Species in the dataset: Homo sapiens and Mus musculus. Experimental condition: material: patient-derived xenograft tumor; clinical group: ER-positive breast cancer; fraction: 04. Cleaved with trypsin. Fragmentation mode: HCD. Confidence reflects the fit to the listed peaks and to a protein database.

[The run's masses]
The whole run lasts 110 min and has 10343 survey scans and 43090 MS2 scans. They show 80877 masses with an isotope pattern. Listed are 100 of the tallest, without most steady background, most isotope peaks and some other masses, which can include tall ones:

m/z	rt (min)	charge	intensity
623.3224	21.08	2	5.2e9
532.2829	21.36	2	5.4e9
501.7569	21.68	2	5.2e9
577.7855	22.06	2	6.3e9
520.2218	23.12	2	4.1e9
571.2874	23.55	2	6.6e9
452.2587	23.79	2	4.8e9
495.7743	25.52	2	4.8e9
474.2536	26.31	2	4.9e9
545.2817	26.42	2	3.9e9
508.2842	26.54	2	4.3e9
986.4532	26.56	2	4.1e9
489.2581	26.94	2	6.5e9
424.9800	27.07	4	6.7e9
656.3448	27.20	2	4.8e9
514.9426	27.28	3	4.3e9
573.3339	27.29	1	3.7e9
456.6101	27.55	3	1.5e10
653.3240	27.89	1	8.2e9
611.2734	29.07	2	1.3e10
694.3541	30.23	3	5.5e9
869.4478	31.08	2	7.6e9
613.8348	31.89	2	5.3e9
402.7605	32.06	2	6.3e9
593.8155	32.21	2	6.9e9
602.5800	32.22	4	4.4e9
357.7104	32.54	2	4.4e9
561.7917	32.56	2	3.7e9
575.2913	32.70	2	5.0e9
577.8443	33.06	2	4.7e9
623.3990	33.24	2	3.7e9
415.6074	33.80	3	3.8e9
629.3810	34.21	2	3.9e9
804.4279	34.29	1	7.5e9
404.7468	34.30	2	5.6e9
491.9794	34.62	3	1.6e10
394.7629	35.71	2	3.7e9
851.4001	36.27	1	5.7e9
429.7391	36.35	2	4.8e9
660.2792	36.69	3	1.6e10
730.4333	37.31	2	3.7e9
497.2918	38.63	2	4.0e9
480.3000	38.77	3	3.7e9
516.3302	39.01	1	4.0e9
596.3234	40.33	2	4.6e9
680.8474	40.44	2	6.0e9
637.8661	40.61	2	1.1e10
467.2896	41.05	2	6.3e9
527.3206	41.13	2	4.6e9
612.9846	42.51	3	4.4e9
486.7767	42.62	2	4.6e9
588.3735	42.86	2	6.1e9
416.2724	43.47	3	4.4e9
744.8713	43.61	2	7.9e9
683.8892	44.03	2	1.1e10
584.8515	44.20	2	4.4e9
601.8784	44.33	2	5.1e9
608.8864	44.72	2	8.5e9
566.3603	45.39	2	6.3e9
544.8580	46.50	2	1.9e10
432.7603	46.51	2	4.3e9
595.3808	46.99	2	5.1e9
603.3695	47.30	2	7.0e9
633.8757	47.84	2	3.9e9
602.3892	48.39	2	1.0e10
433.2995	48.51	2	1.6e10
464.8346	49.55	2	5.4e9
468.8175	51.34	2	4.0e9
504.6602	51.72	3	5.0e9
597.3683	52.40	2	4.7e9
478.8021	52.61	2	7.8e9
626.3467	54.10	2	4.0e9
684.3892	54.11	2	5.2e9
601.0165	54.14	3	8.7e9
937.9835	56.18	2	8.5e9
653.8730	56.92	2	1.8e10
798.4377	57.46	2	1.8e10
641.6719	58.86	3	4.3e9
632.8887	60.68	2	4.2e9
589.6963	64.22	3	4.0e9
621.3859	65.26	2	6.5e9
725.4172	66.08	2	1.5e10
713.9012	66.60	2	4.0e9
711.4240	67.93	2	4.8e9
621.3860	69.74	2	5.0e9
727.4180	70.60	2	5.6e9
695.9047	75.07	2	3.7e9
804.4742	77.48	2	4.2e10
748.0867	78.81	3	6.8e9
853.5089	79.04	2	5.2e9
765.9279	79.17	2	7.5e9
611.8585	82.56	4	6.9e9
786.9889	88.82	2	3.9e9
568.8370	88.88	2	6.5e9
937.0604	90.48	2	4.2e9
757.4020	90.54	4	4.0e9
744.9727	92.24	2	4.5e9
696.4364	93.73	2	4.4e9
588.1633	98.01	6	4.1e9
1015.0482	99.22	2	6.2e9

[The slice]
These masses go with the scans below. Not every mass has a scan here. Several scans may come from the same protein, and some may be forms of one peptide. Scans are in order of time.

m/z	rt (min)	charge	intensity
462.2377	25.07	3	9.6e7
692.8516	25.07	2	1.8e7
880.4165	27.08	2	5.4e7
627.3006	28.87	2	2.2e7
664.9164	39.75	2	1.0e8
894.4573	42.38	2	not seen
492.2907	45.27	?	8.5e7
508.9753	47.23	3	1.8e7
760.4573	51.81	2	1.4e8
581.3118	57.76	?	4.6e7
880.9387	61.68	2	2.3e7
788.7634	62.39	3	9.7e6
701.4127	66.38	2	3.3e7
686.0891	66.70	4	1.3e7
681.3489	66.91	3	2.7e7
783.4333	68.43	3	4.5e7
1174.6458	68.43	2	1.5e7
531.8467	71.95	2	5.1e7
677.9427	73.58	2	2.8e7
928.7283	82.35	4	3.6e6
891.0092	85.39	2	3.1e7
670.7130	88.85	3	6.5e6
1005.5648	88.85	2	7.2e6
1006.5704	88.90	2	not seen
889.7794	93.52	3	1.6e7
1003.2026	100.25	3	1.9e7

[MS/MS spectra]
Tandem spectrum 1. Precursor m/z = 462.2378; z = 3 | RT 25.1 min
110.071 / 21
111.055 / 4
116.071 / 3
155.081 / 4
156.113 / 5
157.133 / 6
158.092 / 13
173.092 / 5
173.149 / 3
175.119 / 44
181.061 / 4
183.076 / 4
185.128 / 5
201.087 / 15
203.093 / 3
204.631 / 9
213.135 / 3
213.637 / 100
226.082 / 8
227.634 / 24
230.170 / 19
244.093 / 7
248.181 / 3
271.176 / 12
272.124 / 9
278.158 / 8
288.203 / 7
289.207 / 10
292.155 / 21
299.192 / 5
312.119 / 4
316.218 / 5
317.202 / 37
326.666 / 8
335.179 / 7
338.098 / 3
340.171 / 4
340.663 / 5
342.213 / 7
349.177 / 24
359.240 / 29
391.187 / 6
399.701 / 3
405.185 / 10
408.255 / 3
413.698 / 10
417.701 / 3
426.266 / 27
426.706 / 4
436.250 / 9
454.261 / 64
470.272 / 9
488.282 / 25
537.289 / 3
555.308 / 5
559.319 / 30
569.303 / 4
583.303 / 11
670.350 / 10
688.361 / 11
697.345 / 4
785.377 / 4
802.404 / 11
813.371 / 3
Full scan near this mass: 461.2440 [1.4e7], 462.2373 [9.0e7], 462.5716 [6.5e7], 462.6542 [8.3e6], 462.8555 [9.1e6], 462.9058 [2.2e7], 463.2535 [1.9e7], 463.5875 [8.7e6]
Fragment annotation: 110.071: immonium H; 157.133: internal AL-CO; 158.092: y1-NH3; 173.092: internal EA-CO; 175.119: y1; 183.076: internal EA-H2O; 185.128: internal AL; 201.087: internal EA; 226.082: internal EN-H2O; 227.634: b2(2+); 230.170: cleaved tag; 244.093: internal EN; 271.176: y2-NH3; 272.124: internal AEA; 288.203: y2; 289.207: a1; 292.155: b3(2+); 317.202: b1; 340.171: b4-H2O(2+); 340.663: b4-NH3(2+); 342.213: y3-NH3; 349.177: b4(2+); 359.240: y3; 405.185: b5-NH3(2+); 413.698: b5(2+); 426.266: a2; 436.250: b2-H2O; 454.261: b2; 470.272: y4-H2O; 488.282: y4; 555.308: a3; 559.319: y5; 583.303: b3; 670.350: y6-H2O; 688.361: y6; 697.345: b4; 785.377: y7-NH3; 802.404: y7
Suggested sequence: (tmt)-SHENEAEALR
Est. probability: 0.99

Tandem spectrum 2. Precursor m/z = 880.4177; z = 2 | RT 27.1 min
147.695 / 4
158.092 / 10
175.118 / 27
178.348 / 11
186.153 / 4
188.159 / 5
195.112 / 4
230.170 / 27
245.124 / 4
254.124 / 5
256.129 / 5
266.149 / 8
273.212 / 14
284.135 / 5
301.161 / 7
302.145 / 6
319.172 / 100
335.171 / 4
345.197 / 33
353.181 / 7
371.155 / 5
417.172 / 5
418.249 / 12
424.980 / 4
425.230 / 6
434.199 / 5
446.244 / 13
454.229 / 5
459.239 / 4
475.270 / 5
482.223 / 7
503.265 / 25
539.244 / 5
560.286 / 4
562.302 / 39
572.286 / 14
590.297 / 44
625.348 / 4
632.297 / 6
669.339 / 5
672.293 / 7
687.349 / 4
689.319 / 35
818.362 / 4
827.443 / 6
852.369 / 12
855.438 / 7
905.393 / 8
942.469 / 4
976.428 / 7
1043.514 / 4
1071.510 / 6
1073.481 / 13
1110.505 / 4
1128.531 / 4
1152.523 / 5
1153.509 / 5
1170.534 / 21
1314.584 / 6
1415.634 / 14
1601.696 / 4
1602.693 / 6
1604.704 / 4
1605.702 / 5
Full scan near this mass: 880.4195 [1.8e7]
Fragment annotation: 158.092: y1-NH3; 175.118: y1; 195.112: internal PP; 230.170: cleaved tag; 245.124: y2-NH3; 256.129: internal PAS; 266.149: internal PPA; 301.161: y3-H2O; 302.145: y3-NH3; 319.172: y3; 345.197: b1; 353.181: internal SPPA; 371.155: internal SEGP; 417.172: y4-NH3; 418.249: a2; 434.199: y4; 446.244: b2; 475.270: a3; 482.223: internal PPASE; 503.265: b3; 539.244: internal PPASEG; 562.302: a4; 572.286: b4-H2O; 590.297: b4; 632.297: y6; 669.339: b5-H2O; 672.293: y7-NH3; 687.349: b5; 689.319: y7; 818.362: y8; 827.443: a7; 855.438: b7; 905.393: y9; 942.469: b8; 976.428: y10; 1043.514: a9; 1071.510: b9; 1073.481: y11; 1128.531: b10; 1152.523: y12-H2O; 1153.509: y12-NH3; 1170.534: y12; 1314.584: y14; 1415.634: y15
Suggested sequence: (tmt)-DTGSPPASEGPTDGSR
Est. probability: 0.99

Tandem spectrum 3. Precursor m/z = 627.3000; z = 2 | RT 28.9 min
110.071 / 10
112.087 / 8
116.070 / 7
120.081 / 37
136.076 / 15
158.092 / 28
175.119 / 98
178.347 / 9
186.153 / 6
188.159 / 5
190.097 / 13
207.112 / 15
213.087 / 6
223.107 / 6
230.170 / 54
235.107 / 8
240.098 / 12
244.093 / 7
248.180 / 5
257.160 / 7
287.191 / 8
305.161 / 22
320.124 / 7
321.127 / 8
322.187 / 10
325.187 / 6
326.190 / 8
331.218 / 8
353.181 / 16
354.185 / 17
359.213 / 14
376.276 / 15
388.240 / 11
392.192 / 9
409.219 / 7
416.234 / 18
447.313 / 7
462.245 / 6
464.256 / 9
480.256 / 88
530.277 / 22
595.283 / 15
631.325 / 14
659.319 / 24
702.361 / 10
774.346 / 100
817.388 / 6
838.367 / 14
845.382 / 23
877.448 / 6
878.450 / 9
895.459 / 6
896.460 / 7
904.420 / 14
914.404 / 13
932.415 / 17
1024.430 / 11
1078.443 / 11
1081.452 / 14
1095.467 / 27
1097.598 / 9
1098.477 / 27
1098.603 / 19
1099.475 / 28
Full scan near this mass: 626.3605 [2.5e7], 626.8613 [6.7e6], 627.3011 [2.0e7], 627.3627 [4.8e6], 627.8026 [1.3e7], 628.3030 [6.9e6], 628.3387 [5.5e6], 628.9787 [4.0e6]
Fragment annotation: 112.087: immonium R-NH3; 120.081: immonium F; 158.092: y1-NH3; 175.119: y1; 207.112: internal SF-CO; 230.170: cleaved tag; 235.107: internal SF; 244.093: internal EN; 287.191: b1; 305.161: y2-NH3; 322.187: y2; 388.240: a2; 392.192: y3-NH3; 409.219: y3; 416.234: b2; 462.245: y4-H2O; 480.256: y4; 530.277: b3; 595.283: y5; 631.325: a4; 659.319: b4; 774.346: b5; 817.388: a6; 838.367: y7; 845.382: b6; 904.420: a7; 914.404: b7-H2O; 932.415: b7
Suggested sequence: (tmt)-GENEDASFR
Est. probability: 0.99

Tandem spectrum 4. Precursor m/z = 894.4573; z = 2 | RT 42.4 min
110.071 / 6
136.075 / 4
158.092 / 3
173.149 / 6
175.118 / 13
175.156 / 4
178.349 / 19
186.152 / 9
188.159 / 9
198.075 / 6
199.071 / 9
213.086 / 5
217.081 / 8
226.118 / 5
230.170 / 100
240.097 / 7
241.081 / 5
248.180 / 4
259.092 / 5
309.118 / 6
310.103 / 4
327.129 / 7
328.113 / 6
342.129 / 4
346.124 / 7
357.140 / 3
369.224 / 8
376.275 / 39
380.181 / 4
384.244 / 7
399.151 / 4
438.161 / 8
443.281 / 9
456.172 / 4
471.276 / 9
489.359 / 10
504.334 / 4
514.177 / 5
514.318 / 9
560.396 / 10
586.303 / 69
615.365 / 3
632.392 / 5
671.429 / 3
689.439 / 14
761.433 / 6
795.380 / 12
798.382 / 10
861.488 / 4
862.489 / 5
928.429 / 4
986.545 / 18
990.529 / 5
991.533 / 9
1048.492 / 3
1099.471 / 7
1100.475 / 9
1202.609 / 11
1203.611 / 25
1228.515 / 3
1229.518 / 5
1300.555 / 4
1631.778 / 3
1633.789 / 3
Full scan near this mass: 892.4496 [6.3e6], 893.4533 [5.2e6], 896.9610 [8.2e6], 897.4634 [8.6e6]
Fragment annotation: 230.170: cleaved tag; 328.113: internal DPD; 342.129: internal PDE; 357.140: internal GSDP; 376.275: y1; 384.244: b2; 399.151: internal PDEG; 443.281: a3; 471.276: b3; 489.359: y2; 514.177: internal PDEGD; 560.396: y3; 586.303: b4; 671.429: y4-H2O; 689.439: y4; 798.382: b6; 861.488: y6; 990.529: y7; 1099.471: b9; 1100.475: b9 13C; 1202.609: y9; 1228.515: b10
Suggested sequence: (tmt)-PGSDPDEGDEALK(tmt)
Est. probability: 0.99

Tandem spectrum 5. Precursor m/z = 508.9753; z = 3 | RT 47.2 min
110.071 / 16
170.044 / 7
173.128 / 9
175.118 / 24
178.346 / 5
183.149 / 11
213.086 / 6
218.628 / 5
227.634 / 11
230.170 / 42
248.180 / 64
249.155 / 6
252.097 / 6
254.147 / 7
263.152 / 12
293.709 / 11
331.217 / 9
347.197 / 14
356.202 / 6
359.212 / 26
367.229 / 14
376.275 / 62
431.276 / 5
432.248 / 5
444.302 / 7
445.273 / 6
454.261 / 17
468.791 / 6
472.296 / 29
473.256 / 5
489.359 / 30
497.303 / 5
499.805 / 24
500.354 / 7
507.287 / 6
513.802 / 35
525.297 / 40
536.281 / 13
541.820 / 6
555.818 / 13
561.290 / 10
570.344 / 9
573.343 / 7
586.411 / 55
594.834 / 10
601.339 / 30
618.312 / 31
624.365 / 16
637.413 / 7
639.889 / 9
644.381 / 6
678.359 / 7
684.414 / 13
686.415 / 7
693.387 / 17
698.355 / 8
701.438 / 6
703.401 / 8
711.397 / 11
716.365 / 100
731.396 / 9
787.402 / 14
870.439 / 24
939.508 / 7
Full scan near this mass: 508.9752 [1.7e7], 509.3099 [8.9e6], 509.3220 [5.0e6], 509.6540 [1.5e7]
Fragment annotation: 110.071: immonium H; 218.628: b2-H2O(2+); 227.634: b2(2+); 230.170: cleaved tag; 254.147: b3-H2O(2+); 263.152: b3(2+); 293.709: y3(2+); 347.197: b5-H2O(2+); 356.202: b5(2+); 367.229: b1; 376.275: y1; 454.261: b2; 489.359: y2; 497.303: a3; 507.287: b3-H2O; 525.297: b3; 586.411: y3; 624.365: b4; 684.414: y4-NH3; 693.387: b5-H2O; 701.438: y4; 711.397: b5; 939.508: b7
Suggested sequence: (tmt)-HSAVSLDPIK(tmt)
Est. probability: 0.99

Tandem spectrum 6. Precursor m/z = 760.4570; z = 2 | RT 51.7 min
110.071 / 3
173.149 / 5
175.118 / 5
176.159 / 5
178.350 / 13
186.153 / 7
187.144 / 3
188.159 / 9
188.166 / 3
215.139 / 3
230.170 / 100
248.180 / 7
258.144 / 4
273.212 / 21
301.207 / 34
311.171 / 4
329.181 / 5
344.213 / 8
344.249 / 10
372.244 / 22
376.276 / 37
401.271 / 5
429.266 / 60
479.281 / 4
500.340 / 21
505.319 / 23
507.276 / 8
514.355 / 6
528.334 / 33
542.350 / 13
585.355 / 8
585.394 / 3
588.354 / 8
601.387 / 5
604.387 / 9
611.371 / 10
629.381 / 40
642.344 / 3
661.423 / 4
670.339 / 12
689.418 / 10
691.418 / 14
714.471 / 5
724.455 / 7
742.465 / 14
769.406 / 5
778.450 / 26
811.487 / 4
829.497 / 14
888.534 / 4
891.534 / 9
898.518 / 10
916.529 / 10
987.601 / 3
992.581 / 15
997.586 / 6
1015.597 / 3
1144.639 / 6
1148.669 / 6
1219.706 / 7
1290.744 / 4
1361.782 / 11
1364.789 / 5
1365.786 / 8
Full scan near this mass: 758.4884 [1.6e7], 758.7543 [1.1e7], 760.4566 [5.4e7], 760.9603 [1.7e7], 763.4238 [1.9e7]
Fragment annotation: 187.144: internal TI-CO; 215.139: internal TI; 230.170: cleaved tag; 258.144: internal GVT; 273.212: a1; 301.207: b1; 329.181: internal AGVT; 344.249: a2; 372.244: b2; 376.276: y1; 401.271: a3; 429.266: b3; 500.340: a4; 505.319: y2; 528.334: b4; 601.387: a5; 604.387: y3; 611.371: b5-H2O; 629.381: b5; 691.418: y4; 714.471: a6; 724.455: b6-H2O; 742.465: b6; 778.450: y5; 811.487: b7-H2O; 829.497: b7; 888.534: a8; 891.534: y6; 898.518: b8-H2O; 916.529: b8; 987.601: a9; 992.581: y7; 997.586: b9-H2O; 1015.597: b9; 1144.639: b10; 1148.669: y9; 1219.706: y10
Suggested sequence: (tmt)-AAGVTISSVEK(tmt)
Est. probability: 0.99

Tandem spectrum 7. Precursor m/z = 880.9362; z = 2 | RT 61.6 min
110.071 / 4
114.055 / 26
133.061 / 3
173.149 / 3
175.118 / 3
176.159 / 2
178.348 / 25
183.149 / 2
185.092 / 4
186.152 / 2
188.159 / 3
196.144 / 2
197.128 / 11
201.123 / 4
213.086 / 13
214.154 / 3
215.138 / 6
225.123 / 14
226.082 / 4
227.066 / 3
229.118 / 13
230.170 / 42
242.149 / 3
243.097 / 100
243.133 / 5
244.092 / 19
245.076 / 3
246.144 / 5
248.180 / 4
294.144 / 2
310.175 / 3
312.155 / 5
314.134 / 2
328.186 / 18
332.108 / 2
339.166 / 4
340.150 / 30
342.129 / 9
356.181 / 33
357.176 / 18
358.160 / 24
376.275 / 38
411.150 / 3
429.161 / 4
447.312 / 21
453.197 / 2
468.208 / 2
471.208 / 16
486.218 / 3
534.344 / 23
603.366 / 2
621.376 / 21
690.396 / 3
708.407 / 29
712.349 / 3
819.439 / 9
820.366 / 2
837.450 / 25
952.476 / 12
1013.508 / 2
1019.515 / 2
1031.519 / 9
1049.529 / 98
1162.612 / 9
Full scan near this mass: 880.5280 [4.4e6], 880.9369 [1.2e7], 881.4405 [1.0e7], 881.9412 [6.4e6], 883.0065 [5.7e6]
Fragment annotation: 114.055: b1; 185.092: internal PD-CO; 201.123: internal LD-CO; 213.086: internal PD; 214.154: internal QL-CO; 215.138: internal EL-CO; 225.123: internal EL-H2O; 227.066: internal DE-H2O; 229.118: internal LD; 230.170: cleaved tag; 242.149: internal QL; 243.097: b2; 243.133: internal EL; 244.092: internal DQ; 245.076: internal DE; 328.186: a3; 332.108: internal DES; 340.150: internal ELD-H2O; 342.129: internal PDE; 356.181: b3; 357.176: internal LDQ; 358.160: internal ELD; 376.275: y1; 429.161: internal PDES; 447.312: y2; 453.197: b4-H2O; 471.208: b4; 486.218: internal ELDQ; 534.344: y3; 603.366: y4-H2O; 621.376: y4; 690.396: y5-H2O; 708.407: y5; 712.349: b6; 819.439: y6-H2O; 837.450: y6; 952.476: y7; 1031.519: y8-H2O; 1049.529: y8; 1162.612: y9
Suggested sequence: (ac)-AELDQLPDESSSAK(tmt)
Est. probability: 0.99

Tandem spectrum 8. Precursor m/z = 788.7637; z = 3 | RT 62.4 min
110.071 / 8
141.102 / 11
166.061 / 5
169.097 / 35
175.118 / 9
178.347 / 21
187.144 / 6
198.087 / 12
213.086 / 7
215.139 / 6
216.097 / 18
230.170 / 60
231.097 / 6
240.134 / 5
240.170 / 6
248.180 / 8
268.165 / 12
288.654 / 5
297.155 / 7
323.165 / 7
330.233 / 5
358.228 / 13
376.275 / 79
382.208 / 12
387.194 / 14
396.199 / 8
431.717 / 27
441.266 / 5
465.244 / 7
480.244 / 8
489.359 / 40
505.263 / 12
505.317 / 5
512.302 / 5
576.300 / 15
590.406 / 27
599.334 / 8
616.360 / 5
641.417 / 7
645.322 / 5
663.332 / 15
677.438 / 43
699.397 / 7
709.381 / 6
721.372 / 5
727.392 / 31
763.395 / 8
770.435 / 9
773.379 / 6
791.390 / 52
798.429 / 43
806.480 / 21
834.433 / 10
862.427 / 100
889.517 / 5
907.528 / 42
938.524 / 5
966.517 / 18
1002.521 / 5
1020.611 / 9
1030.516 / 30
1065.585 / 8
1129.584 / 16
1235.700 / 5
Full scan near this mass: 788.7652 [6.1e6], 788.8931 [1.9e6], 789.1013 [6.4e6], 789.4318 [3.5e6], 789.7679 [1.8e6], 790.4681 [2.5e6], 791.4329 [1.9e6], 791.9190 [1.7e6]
Fragment annotation: 141.102: internal AP-CO; 169.097: internal AP; 187.144: internal TL-CO; 198.087: internal SQ-H2O; 213.086: internal TE-H2O; 215.139: internal TL; 216.097: internal SQ; 230.170: cleaved tag; 231.097: internal TE; 240.134: internal APA; 268.165: internal PAV; 297.155: internal QAP; 330.233: a1; 358.228: b1; 376.275: y1; 382.208: internal PAVN; 441.266: b2-CH4SO; 489.359: y2; 505.263: b2; 512.302: b3-CH4SO; 576.300: b3; 590.406: y3; 599.334: b4-CH4SO; 645.322: b4-H2O; 663.332: b4; 677.438: y4; 727.392: b5-CH4SO; 763.395: a5; 773.379: b5-H2O; 791.390: b5; 798.429: b6-CH4SO; 806.480: y5; 834.433: a6; 862.427: b6; 889.517: y6-H2O; 907.528: y6; 966.517: b8-CH4SO; 1002.521: a8; 1020.611: y7; 1030.516: b8; 1065.585: b9-CH4SO; 1129.584: b9; 1235.700: y9
Suggested sequence: (tmt)-QM(ox)ASQAPAVNTLTESTLK(tmt)
Est. probability: 0.99

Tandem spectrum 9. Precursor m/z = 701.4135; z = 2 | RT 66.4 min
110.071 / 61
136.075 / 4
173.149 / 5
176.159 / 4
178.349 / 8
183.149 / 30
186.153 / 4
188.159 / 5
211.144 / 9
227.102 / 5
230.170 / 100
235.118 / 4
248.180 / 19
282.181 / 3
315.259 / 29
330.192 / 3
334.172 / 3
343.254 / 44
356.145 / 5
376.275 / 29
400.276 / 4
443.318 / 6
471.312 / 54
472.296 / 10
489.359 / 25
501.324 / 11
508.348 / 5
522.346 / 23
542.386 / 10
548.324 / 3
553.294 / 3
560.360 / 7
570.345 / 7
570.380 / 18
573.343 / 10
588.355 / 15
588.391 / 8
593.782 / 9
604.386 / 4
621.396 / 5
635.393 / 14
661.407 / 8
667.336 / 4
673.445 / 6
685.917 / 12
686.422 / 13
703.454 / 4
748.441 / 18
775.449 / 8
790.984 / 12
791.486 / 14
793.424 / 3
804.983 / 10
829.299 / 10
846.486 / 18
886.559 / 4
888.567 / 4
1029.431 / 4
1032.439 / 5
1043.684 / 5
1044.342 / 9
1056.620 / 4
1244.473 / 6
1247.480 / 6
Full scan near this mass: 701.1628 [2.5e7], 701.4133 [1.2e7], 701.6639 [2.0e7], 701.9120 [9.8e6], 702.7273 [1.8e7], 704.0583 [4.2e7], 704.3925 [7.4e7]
Fragment annotation: no assignments
Suggested sequence: no confident match
A peptide near this m/z would explain some peaks: (tmt)-IETIK(tmt)PEEPLHPIANGDIK(tmt)/4 at m/z 701.16, with 376.275: y1; 472.296: b2; 489.359: y2; 573.343: b3; 604.386: y3; 661.407: y4; 775.449: y5; 846.486: y6; 1043.684: b5; 1056.620: y8

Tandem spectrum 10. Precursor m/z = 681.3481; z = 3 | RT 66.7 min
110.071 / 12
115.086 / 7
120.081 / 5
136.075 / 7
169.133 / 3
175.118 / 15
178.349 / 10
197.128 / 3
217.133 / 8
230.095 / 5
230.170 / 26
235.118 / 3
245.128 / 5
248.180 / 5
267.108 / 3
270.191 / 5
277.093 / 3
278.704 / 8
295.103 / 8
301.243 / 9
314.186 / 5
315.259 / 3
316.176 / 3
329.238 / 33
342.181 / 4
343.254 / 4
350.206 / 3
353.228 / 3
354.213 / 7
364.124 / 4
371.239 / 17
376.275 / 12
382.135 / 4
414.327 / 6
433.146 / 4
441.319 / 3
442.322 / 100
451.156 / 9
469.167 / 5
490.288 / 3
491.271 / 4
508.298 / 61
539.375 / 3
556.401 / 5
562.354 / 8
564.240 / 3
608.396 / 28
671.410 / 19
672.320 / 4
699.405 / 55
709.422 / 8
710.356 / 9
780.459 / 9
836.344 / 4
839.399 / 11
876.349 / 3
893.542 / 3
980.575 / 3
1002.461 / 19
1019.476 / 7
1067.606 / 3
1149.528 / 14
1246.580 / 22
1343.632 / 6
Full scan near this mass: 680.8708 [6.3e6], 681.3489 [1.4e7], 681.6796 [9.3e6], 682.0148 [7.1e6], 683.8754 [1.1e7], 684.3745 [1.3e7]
Fragment annotation: 110.071: immonium H; 120.081: immonium F; 136.075: immonium Y; 169.133: internal PV-CO; 175.118: y1; 197.128: internal PV; 217.133: internal PF-CO; 230.170: cleaved tag; 235.118: internal HP; 245.128: internal PF; 301.243: a1; 329.238: b1; 342.181: internal PPF; 353.228: y3-H2O; 354.213: y3-NH3; 371.239: y3; 414.327: a2; 442.322: b2; 469.167: internal ESDH; 490.288: y4-H2O; 491.271: y4-NH3; 508.298: y4; 539.375: b3; 671.410: a4; 672.320: y11(2+); 699.405: b4; 710.356: y6; 839.399: y7; 1002.461: y8; 1149.528: y9; 1246.580: y10; 1343.632: y11
Suggested sequence: (tmt)-VIPC(cam)PPFYESDHPVR
Est. probability: 0.99

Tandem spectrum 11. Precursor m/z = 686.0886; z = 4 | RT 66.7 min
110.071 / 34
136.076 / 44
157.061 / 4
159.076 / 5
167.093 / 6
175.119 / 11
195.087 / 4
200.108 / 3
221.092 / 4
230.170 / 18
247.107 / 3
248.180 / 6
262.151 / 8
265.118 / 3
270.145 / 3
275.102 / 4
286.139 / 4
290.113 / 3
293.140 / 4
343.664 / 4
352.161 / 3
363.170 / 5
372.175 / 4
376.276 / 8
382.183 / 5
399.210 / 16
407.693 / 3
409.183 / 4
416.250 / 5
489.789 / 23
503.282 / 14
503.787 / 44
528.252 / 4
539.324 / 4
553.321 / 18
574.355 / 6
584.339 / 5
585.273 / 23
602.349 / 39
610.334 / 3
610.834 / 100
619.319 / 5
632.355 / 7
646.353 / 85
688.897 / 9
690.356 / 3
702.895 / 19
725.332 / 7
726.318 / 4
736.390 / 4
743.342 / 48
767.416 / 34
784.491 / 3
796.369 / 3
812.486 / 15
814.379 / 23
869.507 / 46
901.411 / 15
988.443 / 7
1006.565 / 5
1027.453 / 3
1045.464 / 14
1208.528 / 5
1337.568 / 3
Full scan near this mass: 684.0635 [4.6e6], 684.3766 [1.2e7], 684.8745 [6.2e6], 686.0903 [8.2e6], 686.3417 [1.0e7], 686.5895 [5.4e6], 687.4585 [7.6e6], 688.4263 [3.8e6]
Fragment annotation: 110.071: immonium H; 136.076: immonium Y; 159.076: internal SA; 167.093: internal GH-CO; 175.119: y1; 195.087: internal GH; 200.108: y3(2+); 221.092: internal YG; 230.170: cleaved tag; 262.151: y2; 286.139: internal VDA; 293.140: y5(2+); 343.664: y6(2+); 352.161: internal HVD; 363.170: y7-H2O(2+); 372.175: y7(2+); 382.183: y3-NH3; 399.210: y3; 407.693: y8(2+); 409.183: internal GHVD; 416.250: b1; 503.282: b2; 503.787: b7(2+); 528.252: y4; 553.321: b8(2+); 574.355: a3; 584.339: b3-H2O; 585.273: y5; 602.349: b3; 610.834: b9(2+); 619.319: internal PLGHVD; 646.353: b10(2+); 702.895: b11(2+); 725.332: y7-H2O; 726.318: y7-NH3; 743.342: y7; 767.416: b12(2+); 784.491: a5; 796.369: y8-H2O; 812.486: b5; 814.379: y8; 869.507: b6; 901.411: y9; 988.443: y10; 1006.565: b7; 1027.453: y11-H2O; 1045.464: y11; 1208.528: y12; 1337.568: y13
Suggested sequence: (tmt)-WSVPLGHVDAIEYGSSAGTGEHSR
Est. probability: 0.99

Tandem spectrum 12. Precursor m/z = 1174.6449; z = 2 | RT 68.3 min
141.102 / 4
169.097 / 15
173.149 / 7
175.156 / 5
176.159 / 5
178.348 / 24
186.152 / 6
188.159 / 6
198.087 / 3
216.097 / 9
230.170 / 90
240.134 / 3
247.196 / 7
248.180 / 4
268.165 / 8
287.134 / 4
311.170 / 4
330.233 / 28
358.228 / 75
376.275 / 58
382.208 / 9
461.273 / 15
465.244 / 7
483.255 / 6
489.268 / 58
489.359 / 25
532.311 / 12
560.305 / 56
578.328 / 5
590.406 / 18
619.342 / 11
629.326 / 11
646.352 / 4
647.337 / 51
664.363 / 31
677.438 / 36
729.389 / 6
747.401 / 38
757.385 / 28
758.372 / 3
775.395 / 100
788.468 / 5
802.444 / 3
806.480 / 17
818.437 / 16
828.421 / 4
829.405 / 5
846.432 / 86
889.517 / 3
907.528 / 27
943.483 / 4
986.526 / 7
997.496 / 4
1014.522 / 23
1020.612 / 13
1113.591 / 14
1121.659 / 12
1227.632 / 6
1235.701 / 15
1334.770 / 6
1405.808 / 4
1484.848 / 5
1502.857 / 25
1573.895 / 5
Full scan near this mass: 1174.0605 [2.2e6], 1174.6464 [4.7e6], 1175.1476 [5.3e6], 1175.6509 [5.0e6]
Against scan 8, this peptide measures about 15.99 Da lighter. The peaks in common include that scan's y1, y2, y3, y4, y5, y6, y7 and y9. Shifted by that mass: scan 8's b2 to 489.268, b3 to 560.305, b4 to 647.337, b5 to 775.395, b6 to 846.432.
Fragment annotation: 141.102: internal AP-CO; 169.097: internal AP; 198.087: internal SQ-H2O; 216.097: internal SQ; 230.170: cleaved tag; 240.134: internal APA; 268.165: internal PAV; 287.134: internal ASQ; 330.233: a1; 358.228: b1; 376.275: y1; 382.208: internal PAVN; 461.273: a2; 483.255: internal PAVNT; 489.268: b2; 489.359: y2; 532.311: a3; 560.305: b3; 590.406: y3; 619.342: a4; 629.326: b4-H2O; 647.337: b4; 677.438: y4; 747.401: a5; 757.385: b5-H2O; 758.372: b5-NH3; 775.395: b5; 788.468: y5-H2O; 806.480: y5; 818.437: a6; 828.421: b6-H2O; 829.405: b6-NH3; 846.432: b6; 889.517: y6-H2O; 907.528: y6; 943.483: b7; 986.526: a8; 997.496: b8-NH3; 1014.522: b8; 1020.612: y7; 1113.591: b9; 1121.659: y8; 1227.632: b10; 1235.701: y9; 1334.770: y10; 1405.808: y11; 1484.848: y12-H2O; 1502.857: y12; 1573.895: y13
Suggested sequence: (tmt)-QMASQAPAVNTLTESTLK(tmt)
Est. probability: 0.99

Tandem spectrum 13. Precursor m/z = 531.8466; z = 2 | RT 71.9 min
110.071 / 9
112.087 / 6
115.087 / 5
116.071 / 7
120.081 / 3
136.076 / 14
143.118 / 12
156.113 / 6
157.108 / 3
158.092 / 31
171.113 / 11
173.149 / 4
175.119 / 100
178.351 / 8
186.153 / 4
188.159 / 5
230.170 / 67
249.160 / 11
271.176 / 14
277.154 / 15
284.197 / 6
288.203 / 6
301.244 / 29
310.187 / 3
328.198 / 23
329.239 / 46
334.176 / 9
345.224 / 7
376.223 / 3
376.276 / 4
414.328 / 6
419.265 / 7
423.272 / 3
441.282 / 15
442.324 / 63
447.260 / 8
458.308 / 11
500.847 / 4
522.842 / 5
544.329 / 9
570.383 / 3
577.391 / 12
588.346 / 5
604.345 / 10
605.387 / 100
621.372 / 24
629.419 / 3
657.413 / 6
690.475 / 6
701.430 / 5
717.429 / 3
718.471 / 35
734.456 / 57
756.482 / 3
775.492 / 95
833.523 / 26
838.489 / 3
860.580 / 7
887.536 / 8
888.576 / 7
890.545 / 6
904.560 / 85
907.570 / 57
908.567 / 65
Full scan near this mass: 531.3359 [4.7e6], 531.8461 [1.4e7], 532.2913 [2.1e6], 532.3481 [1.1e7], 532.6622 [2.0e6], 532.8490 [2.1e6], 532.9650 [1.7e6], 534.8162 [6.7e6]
Fragment annotation: 112.087: immonium R-NH3; 136.076: immonium Y; 143.118: internal LG-CO; 157.108: y1-H2O; 158.092: y1-NH3; 171.113: internal LG; 175.119: y1; 230.170: cleaved tag; 249.160: internal IY-CO; 271.176: y2-NH3; 277.154: internal IY; 284.197: internal LGL; 288.203: y2; 301.244: a1; 328.198: y3-NH3; 329.239: b1; 334.176: internal YLG; 345.224: y3; 414.328: a2; 441.282: y4-NH3; 442.324: b2; 447.260: internal IYLG; 458.308: y4; 522.842: prec-H2O(2+); 577.391: a3; 604.345: y5-NH3; 605.387: b3; 621.372: y5; 690.475: a4; 717.429: y6-NH3; 718.471: b4; 734.456: y6; 775.492: b5; 860.580: a6; 888.576: b6
Suggested sequence: (tmt)-VIYLGLR
Est. probability: 0.99

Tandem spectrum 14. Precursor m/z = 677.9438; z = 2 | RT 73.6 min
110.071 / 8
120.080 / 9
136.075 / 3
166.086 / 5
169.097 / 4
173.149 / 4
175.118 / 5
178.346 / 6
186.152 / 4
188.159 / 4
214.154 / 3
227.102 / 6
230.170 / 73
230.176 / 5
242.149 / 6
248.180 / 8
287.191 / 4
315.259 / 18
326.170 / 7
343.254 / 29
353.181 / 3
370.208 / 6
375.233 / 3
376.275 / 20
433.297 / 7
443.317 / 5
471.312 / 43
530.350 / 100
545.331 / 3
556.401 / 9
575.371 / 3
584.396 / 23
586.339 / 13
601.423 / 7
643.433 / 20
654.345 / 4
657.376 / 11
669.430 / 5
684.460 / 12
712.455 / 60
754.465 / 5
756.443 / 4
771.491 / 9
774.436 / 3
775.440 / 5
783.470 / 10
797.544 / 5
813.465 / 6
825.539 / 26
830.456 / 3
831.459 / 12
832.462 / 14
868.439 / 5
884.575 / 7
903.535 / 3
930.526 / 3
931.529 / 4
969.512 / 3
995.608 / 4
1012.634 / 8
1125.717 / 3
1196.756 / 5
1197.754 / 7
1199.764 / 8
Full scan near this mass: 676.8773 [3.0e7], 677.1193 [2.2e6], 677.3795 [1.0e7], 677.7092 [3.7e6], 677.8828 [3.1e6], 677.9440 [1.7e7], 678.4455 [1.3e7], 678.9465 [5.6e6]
Fragment annotation: 214.154: internal QL-CO; 230.170: cleaved tag; 242.149: internal QL; 315.259: a1; 343.254: b1; 370.208: internal QLQ; 376.275: y1; 433.297: y2; 443.317: a2; 471.312: b2; 530.350: y3; 556.401: a3; 584.396: b3; 643.433: y4; 669.430: prec-NH3(2+); 684.460: a4; 712.455: b4; 754.465: y5-NH3; 771.491: y5; 797.544: a5; 825.539: b5; 884.575: y6; 995.608: y7-NH3; 1012.634: y7
Suggested sequence: (tmt)-IQLQLPGK(tmt)
Est. probability: 0.99

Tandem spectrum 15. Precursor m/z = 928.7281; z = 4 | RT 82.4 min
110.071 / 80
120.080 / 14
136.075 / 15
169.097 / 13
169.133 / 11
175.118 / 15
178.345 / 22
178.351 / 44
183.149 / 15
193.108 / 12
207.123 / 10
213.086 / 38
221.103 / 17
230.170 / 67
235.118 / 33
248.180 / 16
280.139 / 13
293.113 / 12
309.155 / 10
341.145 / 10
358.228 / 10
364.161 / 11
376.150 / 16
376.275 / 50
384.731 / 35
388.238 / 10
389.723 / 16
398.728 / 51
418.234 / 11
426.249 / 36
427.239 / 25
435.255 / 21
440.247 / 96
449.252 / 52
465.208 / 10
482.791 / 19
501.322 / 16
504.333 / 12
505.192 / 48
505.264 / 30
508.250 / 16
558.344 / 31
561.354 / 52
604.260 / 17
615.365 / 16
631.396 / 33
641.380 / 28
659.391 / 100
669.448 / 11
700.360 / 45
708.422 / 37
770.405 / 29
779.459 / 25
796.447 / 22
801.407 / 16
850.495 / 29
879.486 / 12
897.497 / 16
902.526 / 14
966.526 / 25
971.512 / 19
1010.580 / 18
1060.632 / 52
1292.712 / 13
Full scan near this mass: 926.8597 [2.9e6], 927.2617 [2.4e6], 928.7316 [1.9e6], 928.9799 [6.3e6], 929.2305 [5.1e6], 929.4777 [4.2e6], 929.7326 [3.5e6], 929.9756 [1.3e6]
Fragment annotation: 110.071: immonium H; 120.080: immonium F; 136.075: immonium Y; 207.123: internal PH-CO; 213.086: internal PD; 230.170: cleaved tag; 235.118: internal PH; 293.113: internal YE; 341.145: internal NEP; 364.161: internal EPH; 376.150: internal PDY; 376.275: y1; 388.238: b2; 389.723: b6-H2O(2+); 398.728: b6(2+); 440.247: b7-H2O(2+); 449.252: b7(2+); 465.208: internal PHET; 501.322: b3; 504.333: y2; 505.192: internal PDYE; 558.344: b4; 561.354: y3; 604.260: internal PDYEV; 631.396: a5; 641.380: b5-H2O; 659.391: b5; 700.360: y17(3+); 708.422: y4; 779.459: y5; 796.447: b6; 850.495: y6; 879.486: b7-H2O; 897.497: b7; 1010.580: b8; 1060.632: y8; 1292.712: y10
Suggested sequence: (tmt)-TGLGTHTIPDYEVLSNEPHETMPIAAFGQK(tmt)
Est. probability: 0.99
Another precursor seems to contribute: (tmt)-GAM(ox)PPAPVPAGTPAPPGPATMM(ox)PDGTLGLTPPTTER/4 at m/z 928.97, with 175.118: y1; 358.228: b2; 505.264: b3; 770.405: b6; 801.407: y7; 966.526: b8; 971.512: y9

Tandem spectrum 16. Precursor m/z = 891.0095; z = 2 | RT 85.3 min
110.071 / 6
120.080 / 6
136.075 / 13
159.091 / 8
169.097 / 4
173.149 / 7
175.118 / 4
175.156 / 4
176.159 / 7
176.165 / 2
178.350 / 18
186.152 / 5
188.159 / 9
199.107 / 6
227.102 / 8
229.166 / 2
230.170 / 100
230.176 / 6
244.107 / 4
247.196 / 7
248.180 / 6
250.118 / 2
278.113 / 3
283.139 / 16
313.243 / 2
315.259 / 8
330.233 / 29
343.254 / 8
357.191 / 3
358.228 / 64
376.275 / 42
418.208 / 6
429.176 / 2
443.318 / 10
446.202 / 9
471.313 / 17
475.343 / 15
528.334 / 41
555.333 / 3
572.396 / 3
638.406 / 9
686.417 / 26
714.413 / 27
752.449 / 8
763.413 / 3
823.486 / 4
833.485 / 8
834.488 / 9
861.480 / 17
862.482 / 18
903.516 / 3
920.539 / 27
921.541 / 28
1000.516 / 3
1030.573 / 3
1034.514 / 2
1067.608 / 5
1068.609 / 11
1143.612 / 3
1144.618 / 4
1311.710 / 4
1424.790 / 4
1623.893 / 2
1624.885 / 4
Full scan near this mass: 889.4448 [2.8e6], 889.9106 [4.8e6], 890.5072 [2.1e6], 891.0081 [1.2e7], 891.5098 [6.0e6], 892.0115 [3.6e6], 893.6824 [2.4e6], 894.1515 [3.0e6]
Fragment annotation: 120.080: immonium F; 136.075: immonium Y; 159.091: immonium W; 169.097: internal PA; 230.170: cleaved tag; 244.107: internal GW; 250.118: internal NY-CO; 278.113: internal NY; 283.139: internal PAN; 330.233: a1; 357.191: internal IGW; 358.228: b1; 376.275: y1; 443.318: a2; 446.202: internal PANY; 471.313: b2; 475.343: y2; 528.334: b3; 638.406: y3; 686.417: a4; 714.413: b4; 752.449: y4; 823.486: y5; 833.485: a5; 861.480: b5; 862.482: b5 13C; 903.516: y6-NH3; 920.539: y6; 921.541: y6 13C; 1067.608: y7; 1143.612: b8
Suggested sequence: (tmt)-QIGWFPANYVK(tmt)
Est. probability: 0.99

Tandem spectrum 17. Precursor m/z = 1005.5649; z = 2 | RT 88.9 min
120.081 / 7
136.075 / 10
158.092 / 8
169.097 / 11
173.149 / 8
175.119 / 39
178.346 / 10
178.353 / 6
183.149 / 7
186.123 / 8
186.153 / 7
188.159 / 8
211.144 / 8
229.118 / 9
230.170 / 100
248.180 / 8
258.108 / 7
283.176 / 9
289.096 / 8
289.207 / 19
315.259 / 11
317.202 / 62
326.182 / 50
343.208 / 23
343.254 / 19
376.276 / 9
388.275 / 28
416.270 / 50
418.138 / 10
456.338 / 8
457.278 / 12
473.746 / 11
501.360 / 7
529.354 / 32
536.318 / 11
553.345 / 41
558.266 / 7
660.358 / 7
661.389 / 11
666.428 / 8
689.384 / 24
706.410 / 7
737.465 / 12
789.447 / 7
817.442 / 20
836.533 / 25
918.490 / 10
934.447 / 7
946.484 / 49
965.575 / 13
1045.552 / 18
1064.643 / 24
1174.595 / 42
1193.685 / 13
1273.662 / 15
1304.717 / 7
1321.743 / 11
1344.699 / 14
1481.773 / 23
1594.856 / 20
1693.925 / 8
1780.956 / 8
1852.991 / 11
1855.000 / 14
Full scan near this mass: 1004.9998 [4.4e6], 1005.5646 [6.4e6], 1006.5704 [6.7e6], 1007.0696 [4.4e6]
Fragment annotation: 158.092: y1-NH3; 169.097: internal PA; 175.119: y1; 183.149: internal IP-CO; 211.144: internal IP; 229.118: internal EV; 230.170: cleaved tag; 258.108: internal QE; 289.096: internal C(cam)Q; 289.207: a1; 317.202: b1; 326.182: y3-NH3; 343.208: y3; 388.275: a2; 416.270: b2; 418.138: internal C(cam)QE; 501.360: a3; 529.354: b3; 536.318: y5-NH3; 553.345: y5; 661.389: a4; 666.428: y6; 689.384: b4; 737.465: y7; 789.447: a5; 817.442: b5; 836.533: y8; 918.490: a6; 946.484: b6; 965.575: y9; 1045.552: b7; 1064.643: y10; 1174.595: b8; 1193.685: y11; 1273.662: b9; 1304.717: y12-NH3; 1321.743: y12; 1344.699: b10; 1481.773: y13; 1594.856: y14; 1693.925: y15
Suggested sequence: (tmt)-SVLC(cam)QEVEVAIPLPAR
Est. probability: 0.99

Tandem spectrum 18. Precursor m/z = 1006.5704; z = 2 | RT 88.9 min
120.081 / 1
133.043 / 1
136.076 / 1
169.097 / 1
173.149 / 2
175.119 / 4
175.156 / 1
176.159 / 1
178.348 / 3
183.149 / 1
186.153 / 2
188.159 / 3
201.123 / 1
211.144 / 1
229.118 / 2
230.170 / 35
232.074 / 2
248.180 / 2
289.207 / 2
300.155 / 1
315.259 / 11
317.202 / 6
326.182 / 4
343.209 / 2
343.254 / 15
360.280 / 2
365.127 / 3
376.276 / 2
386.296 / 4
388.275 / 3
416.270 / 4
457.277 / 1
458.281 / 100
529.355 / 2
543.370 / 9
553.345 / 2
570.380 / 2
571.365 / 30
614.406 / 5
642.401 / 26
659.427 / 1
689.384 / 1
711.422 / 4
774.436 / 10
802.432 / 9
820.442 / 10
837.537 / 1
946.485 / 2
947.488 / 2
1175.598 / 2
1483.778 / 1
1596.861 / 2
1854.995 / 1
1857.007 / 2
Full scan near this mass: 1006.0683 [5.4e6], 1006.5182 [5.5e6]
Fragment annotation: 133.043: immonium C(cam); 175.119: y1; 230.170: cleaved tag; 289.207: a1; 317.202: b1; 326.182: y3-NH3; 343.209: y3; 388.275: a2; 416.270: b2; 529.355: b3; 553.345: y5; 689.384: b4; 946.485: b6; 947.488: b6 13C
Suggested sequence: (tmt)-SVLC(cam)QEVEVAIPLPAR with an M+2 precursor
Est. probability: 0.85
Alternatives: anything else (0.15)

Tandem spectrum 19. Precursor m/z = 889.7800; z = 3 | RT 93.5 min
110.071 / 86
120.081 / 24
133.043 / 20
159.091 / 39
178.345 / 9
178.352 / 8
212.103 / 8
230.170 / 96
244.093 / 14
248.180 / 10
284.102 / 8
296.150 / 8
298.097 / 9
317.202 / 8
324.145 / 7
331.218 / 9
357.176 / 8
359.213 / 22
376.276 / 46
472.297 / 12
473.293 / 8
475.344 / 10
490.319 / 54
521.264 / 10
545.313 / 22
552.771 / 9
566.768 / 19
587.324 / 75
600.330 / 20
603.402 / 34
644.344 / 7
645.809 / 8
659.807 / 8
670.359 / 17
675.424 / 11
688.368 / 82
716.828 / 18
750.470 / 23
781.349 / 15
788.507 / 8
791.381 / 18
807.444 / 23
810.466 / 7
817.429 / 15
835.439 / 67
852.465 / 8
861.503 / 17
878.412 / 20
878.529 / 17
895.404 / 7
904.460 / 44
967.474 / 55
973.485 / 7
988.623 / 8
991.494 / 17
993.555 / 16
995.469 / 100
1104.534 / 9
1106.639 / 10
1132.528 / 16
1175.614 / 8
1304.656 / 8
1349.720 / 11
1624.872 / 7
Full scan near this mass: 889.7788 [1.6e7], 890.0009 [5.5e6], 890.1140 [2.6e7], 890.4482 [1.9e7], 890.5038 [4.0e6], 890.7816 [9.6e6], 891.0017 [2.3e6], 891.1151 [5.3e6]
Fragment annotation: 110.071: immonium H; 120.081: immonium F; 133.043: immonium C(cam); 159.091: immonium W; 230.170: cleaved tag; 244.093: internal NE; 296.150: internal HW-CO; 298.097: internal C(cam)H; 324.145: internal HW; 331.218: a1; 357.176: internal NEL; 359.213: b1; 376.276: y1; 472.297: b2; 473.293: y2-NH3; 490.319: y2; 545.313: y7-NH3(2+); 566.768: b7(2+); 587.324: b3; 603.402: y3; 659.807: b8(2+); 670.359: b4-H2O; 688.368: b4; 716.828: b9(2+); 750.470: y4; 781.349: b10(2+); 807.444: a5; 817.429: b5-H2O; 835.439: b5; 861.503: y5-NH3; 878.529: y5; 895.404: b12(2+); 967.474: a6; 993.555: y6; 995.469: b6; 1104.534: a7; 1106.639: y7; 1132.528: b7; 1349.720: y9
Suggested sequence: (tmt)-ELDTFC(cam)HWNELDQFINK(tmt)
Est. probability: 0.99
Another precursor seems to contribute: (tmt)-SLDMDSIIAEVK(tmt)/2 at m/z 890.00, with 475.344: y2; 675.424: y4; 788.507: y5; 791.381: b5; 878.412: b6; 988.623: y7; 991.494: b7; 1175.614: b9; 1304.656: b10

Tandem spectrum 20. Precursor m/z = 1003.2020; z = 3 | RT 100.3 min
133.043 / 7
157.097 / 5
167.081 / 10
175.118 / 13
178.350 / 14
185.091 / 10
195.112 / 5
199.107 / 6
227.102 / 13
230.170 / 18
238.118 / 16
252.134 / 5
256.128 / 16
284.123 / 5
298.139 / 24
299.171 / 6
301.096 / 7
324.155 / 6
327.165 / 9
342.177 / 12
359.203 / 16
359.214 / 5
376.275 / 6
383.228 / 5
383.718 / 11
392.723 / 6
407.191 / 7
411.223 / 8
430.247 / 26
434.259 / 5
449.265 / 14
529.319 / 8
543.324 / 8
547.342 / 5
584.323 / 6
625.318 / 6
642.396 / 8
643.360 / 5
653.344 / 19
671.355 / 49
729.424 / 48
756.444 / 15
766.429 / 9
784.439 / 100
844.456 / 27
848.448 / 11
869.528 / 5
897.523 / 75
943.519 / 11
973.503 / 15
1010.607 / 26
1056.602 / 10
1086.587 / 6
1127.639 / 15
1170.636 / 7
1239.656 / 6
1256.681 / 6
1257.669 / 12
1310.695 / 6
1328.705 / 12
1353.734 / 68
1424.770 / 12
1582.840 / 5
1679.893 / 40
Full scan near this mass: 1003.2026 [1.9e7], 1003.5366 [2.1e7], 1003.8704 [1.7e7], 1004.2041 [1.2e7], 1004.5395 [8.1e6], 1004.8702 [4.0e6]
Fragment annotation: 133.043: immonium C(cam); 157.097: internal PS-CO; 167.081: internal PS-H2O; 175.118: y1; 185.091: internal PS; 199.107: internal PE-CO; 227.102: internal PE; 230.170: cleaved tag; 238.118: internal SAP-H2O; 256.128: internal SAP; 298.139: internal APE; 327.165: internal APSA; 342.177: y3-NH3; 359.203: y3; 359.214: b1; 411.223: internal PEAL; 430.247: b2; 543.324: y5; 584.323: b4; 625.318: internal PEALVD; 642.396: y6; 643.360: a5; 653.344: b5-H2O; 671.355: b5; 729.424: y7; 756.444: a6; 766.429: b6-H2O; 784.439: b6; 844.456: y8; 869.528: a7; 897.523: b7; 943.519: y9; 1010.607: b8; 1056.602: y10; 1127.639: y11; 1170.636: b9; 1239.656: b10-H2O; 1256.681: y12; 1257.669: b10; 1310.695: b11-H2O; 1328.705: b11; 1353.734: y13; 1424.770: y14; 1582.840: y16; 1679.893: y17
Suggested sequence: (tmt)-EAPGSLLLC(cam)SAPSAAPEALVDSVIAPSR
Est. probability: 0.99

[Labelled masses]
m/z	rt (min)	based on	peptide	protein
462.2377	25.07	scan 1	(tmt)-SHENEAEALR	MYO5A
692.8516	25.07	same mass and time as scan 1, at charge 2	(tmt)-SHENEAEALR	MYO5A
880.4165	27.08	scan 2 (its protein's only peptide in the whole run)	(tmt)-DTGSPPASEGPTDGSR	ITFG2 (rests on one peptide)
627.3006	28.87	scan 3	(tmt)-GENEDASFR	Col15a1
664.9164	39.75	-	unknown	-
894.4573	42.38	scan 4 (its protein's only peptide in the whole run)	(tmt)-PGSDPDEGDEALK(tmt)	ITPR2 (rests on one peptide)
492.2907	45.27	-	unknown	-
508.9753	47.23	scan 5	(tmt)-HSAVSLDPIK(tmt)	STRAP
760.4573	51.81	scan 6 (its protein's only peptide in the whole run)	(tmt)-AAGVTISSVEK(tmt)	PYCR2 (rests on one peptide)
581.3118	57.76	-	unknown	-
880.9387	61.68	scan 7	(ac)-AELDQLPDESSSAK(tmt)	LIN9
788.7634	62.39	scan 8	(tmt)-QM(ox)ASQAPAVNTLTESTLK(tmt)	NUP214
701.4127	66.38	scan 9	unknown	-
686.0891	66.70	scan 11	(tmt)-WSVPLGHVDAIEYGSSAGTGEHSR	ARHGEF10
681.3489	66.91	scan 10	(tmt)-VIPC(cam)PPFYESDHPVR	NUP214
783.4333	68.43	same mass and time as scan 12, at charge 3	(tmt)-QMASQAPAVNTLTESTLK(tmt)	NUP214
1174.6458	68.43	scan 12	(tmt)-QMASQAPAVNTLTESTLK(tmt)	NUP214
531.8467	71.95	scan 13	(tmt)-VIYLGLR	Col15a1
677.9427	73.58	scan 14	(tmt)-IQLQLPGK(tmt)	ARHGEF10
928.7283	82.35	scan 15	(tmt)-TGLGTHTIPDYEVLSNEPHETMPIAAFGQK(tmt)	LIN9
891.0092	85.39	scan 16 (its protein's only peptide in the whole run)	(tmt)-QIGWFPANYVK(tmt)	ITSN1 (rests on one peptide)
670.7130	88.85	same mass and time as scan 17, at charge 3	(tmt)-SVLC(cam)QEVEVAIPLPAR	ALKBH4
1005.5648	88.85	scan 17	(tmt)-SVLC(cam)QEVEVAIPLPAR	ALKBH4
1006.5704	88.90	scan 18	(tmt)-SVLC(cam)QEVEVAIPLPAR with an M+2 precursor	ALKBH4
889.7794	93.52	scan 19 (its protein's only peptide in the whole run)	(tmt)-ELDTFC(cam)HWNELDQFINK(tmt)	CCPG1 (rests on one peptide)
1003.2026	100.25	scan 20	(tmt)-EAPGSLLLC(cam)SAPSAAPEALVDSVIAPSR	ALKBH4

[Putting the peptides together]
- Scans 3 and 13: 2 peptides of Collagen alpha-1(XV) chain (Col15a1, O35206, Mus musculus). These scans cover residues 117-123 and 1013-1021 of its 1367 residues.
- Scans 7 and 15: 2 peptides of Protein lin-9 homolog (LIN9, Q5TKA1, Homo sapiens). These scans cover residues 2-15 and 259-288 of its 542 residues.
- Scans 8, 10 and 12: 2 peptides of Nuclear pore complex protein Nup214 (NUP214, P35658, Homo sapiens). These scans cover residues 228-242 and 1100-1117 of its 2090 residues.
- Scans 11 and 14: 2 peptides of Rho guanine nucleotide exchange factor 10 (ARHGEF10, O15013, Homo sapiens). These scans cover residues 698-721 and 811-818 of its 1369 residues.
- Scans 17, 18 and 20: 2 peptides of Alpha-ketoglutarate-dependent dioxygenase alkB homolog 4 (ALKBH4, Q9NXW9, Homo sapiens). These scans cover residues 196-239 of its 302 residues.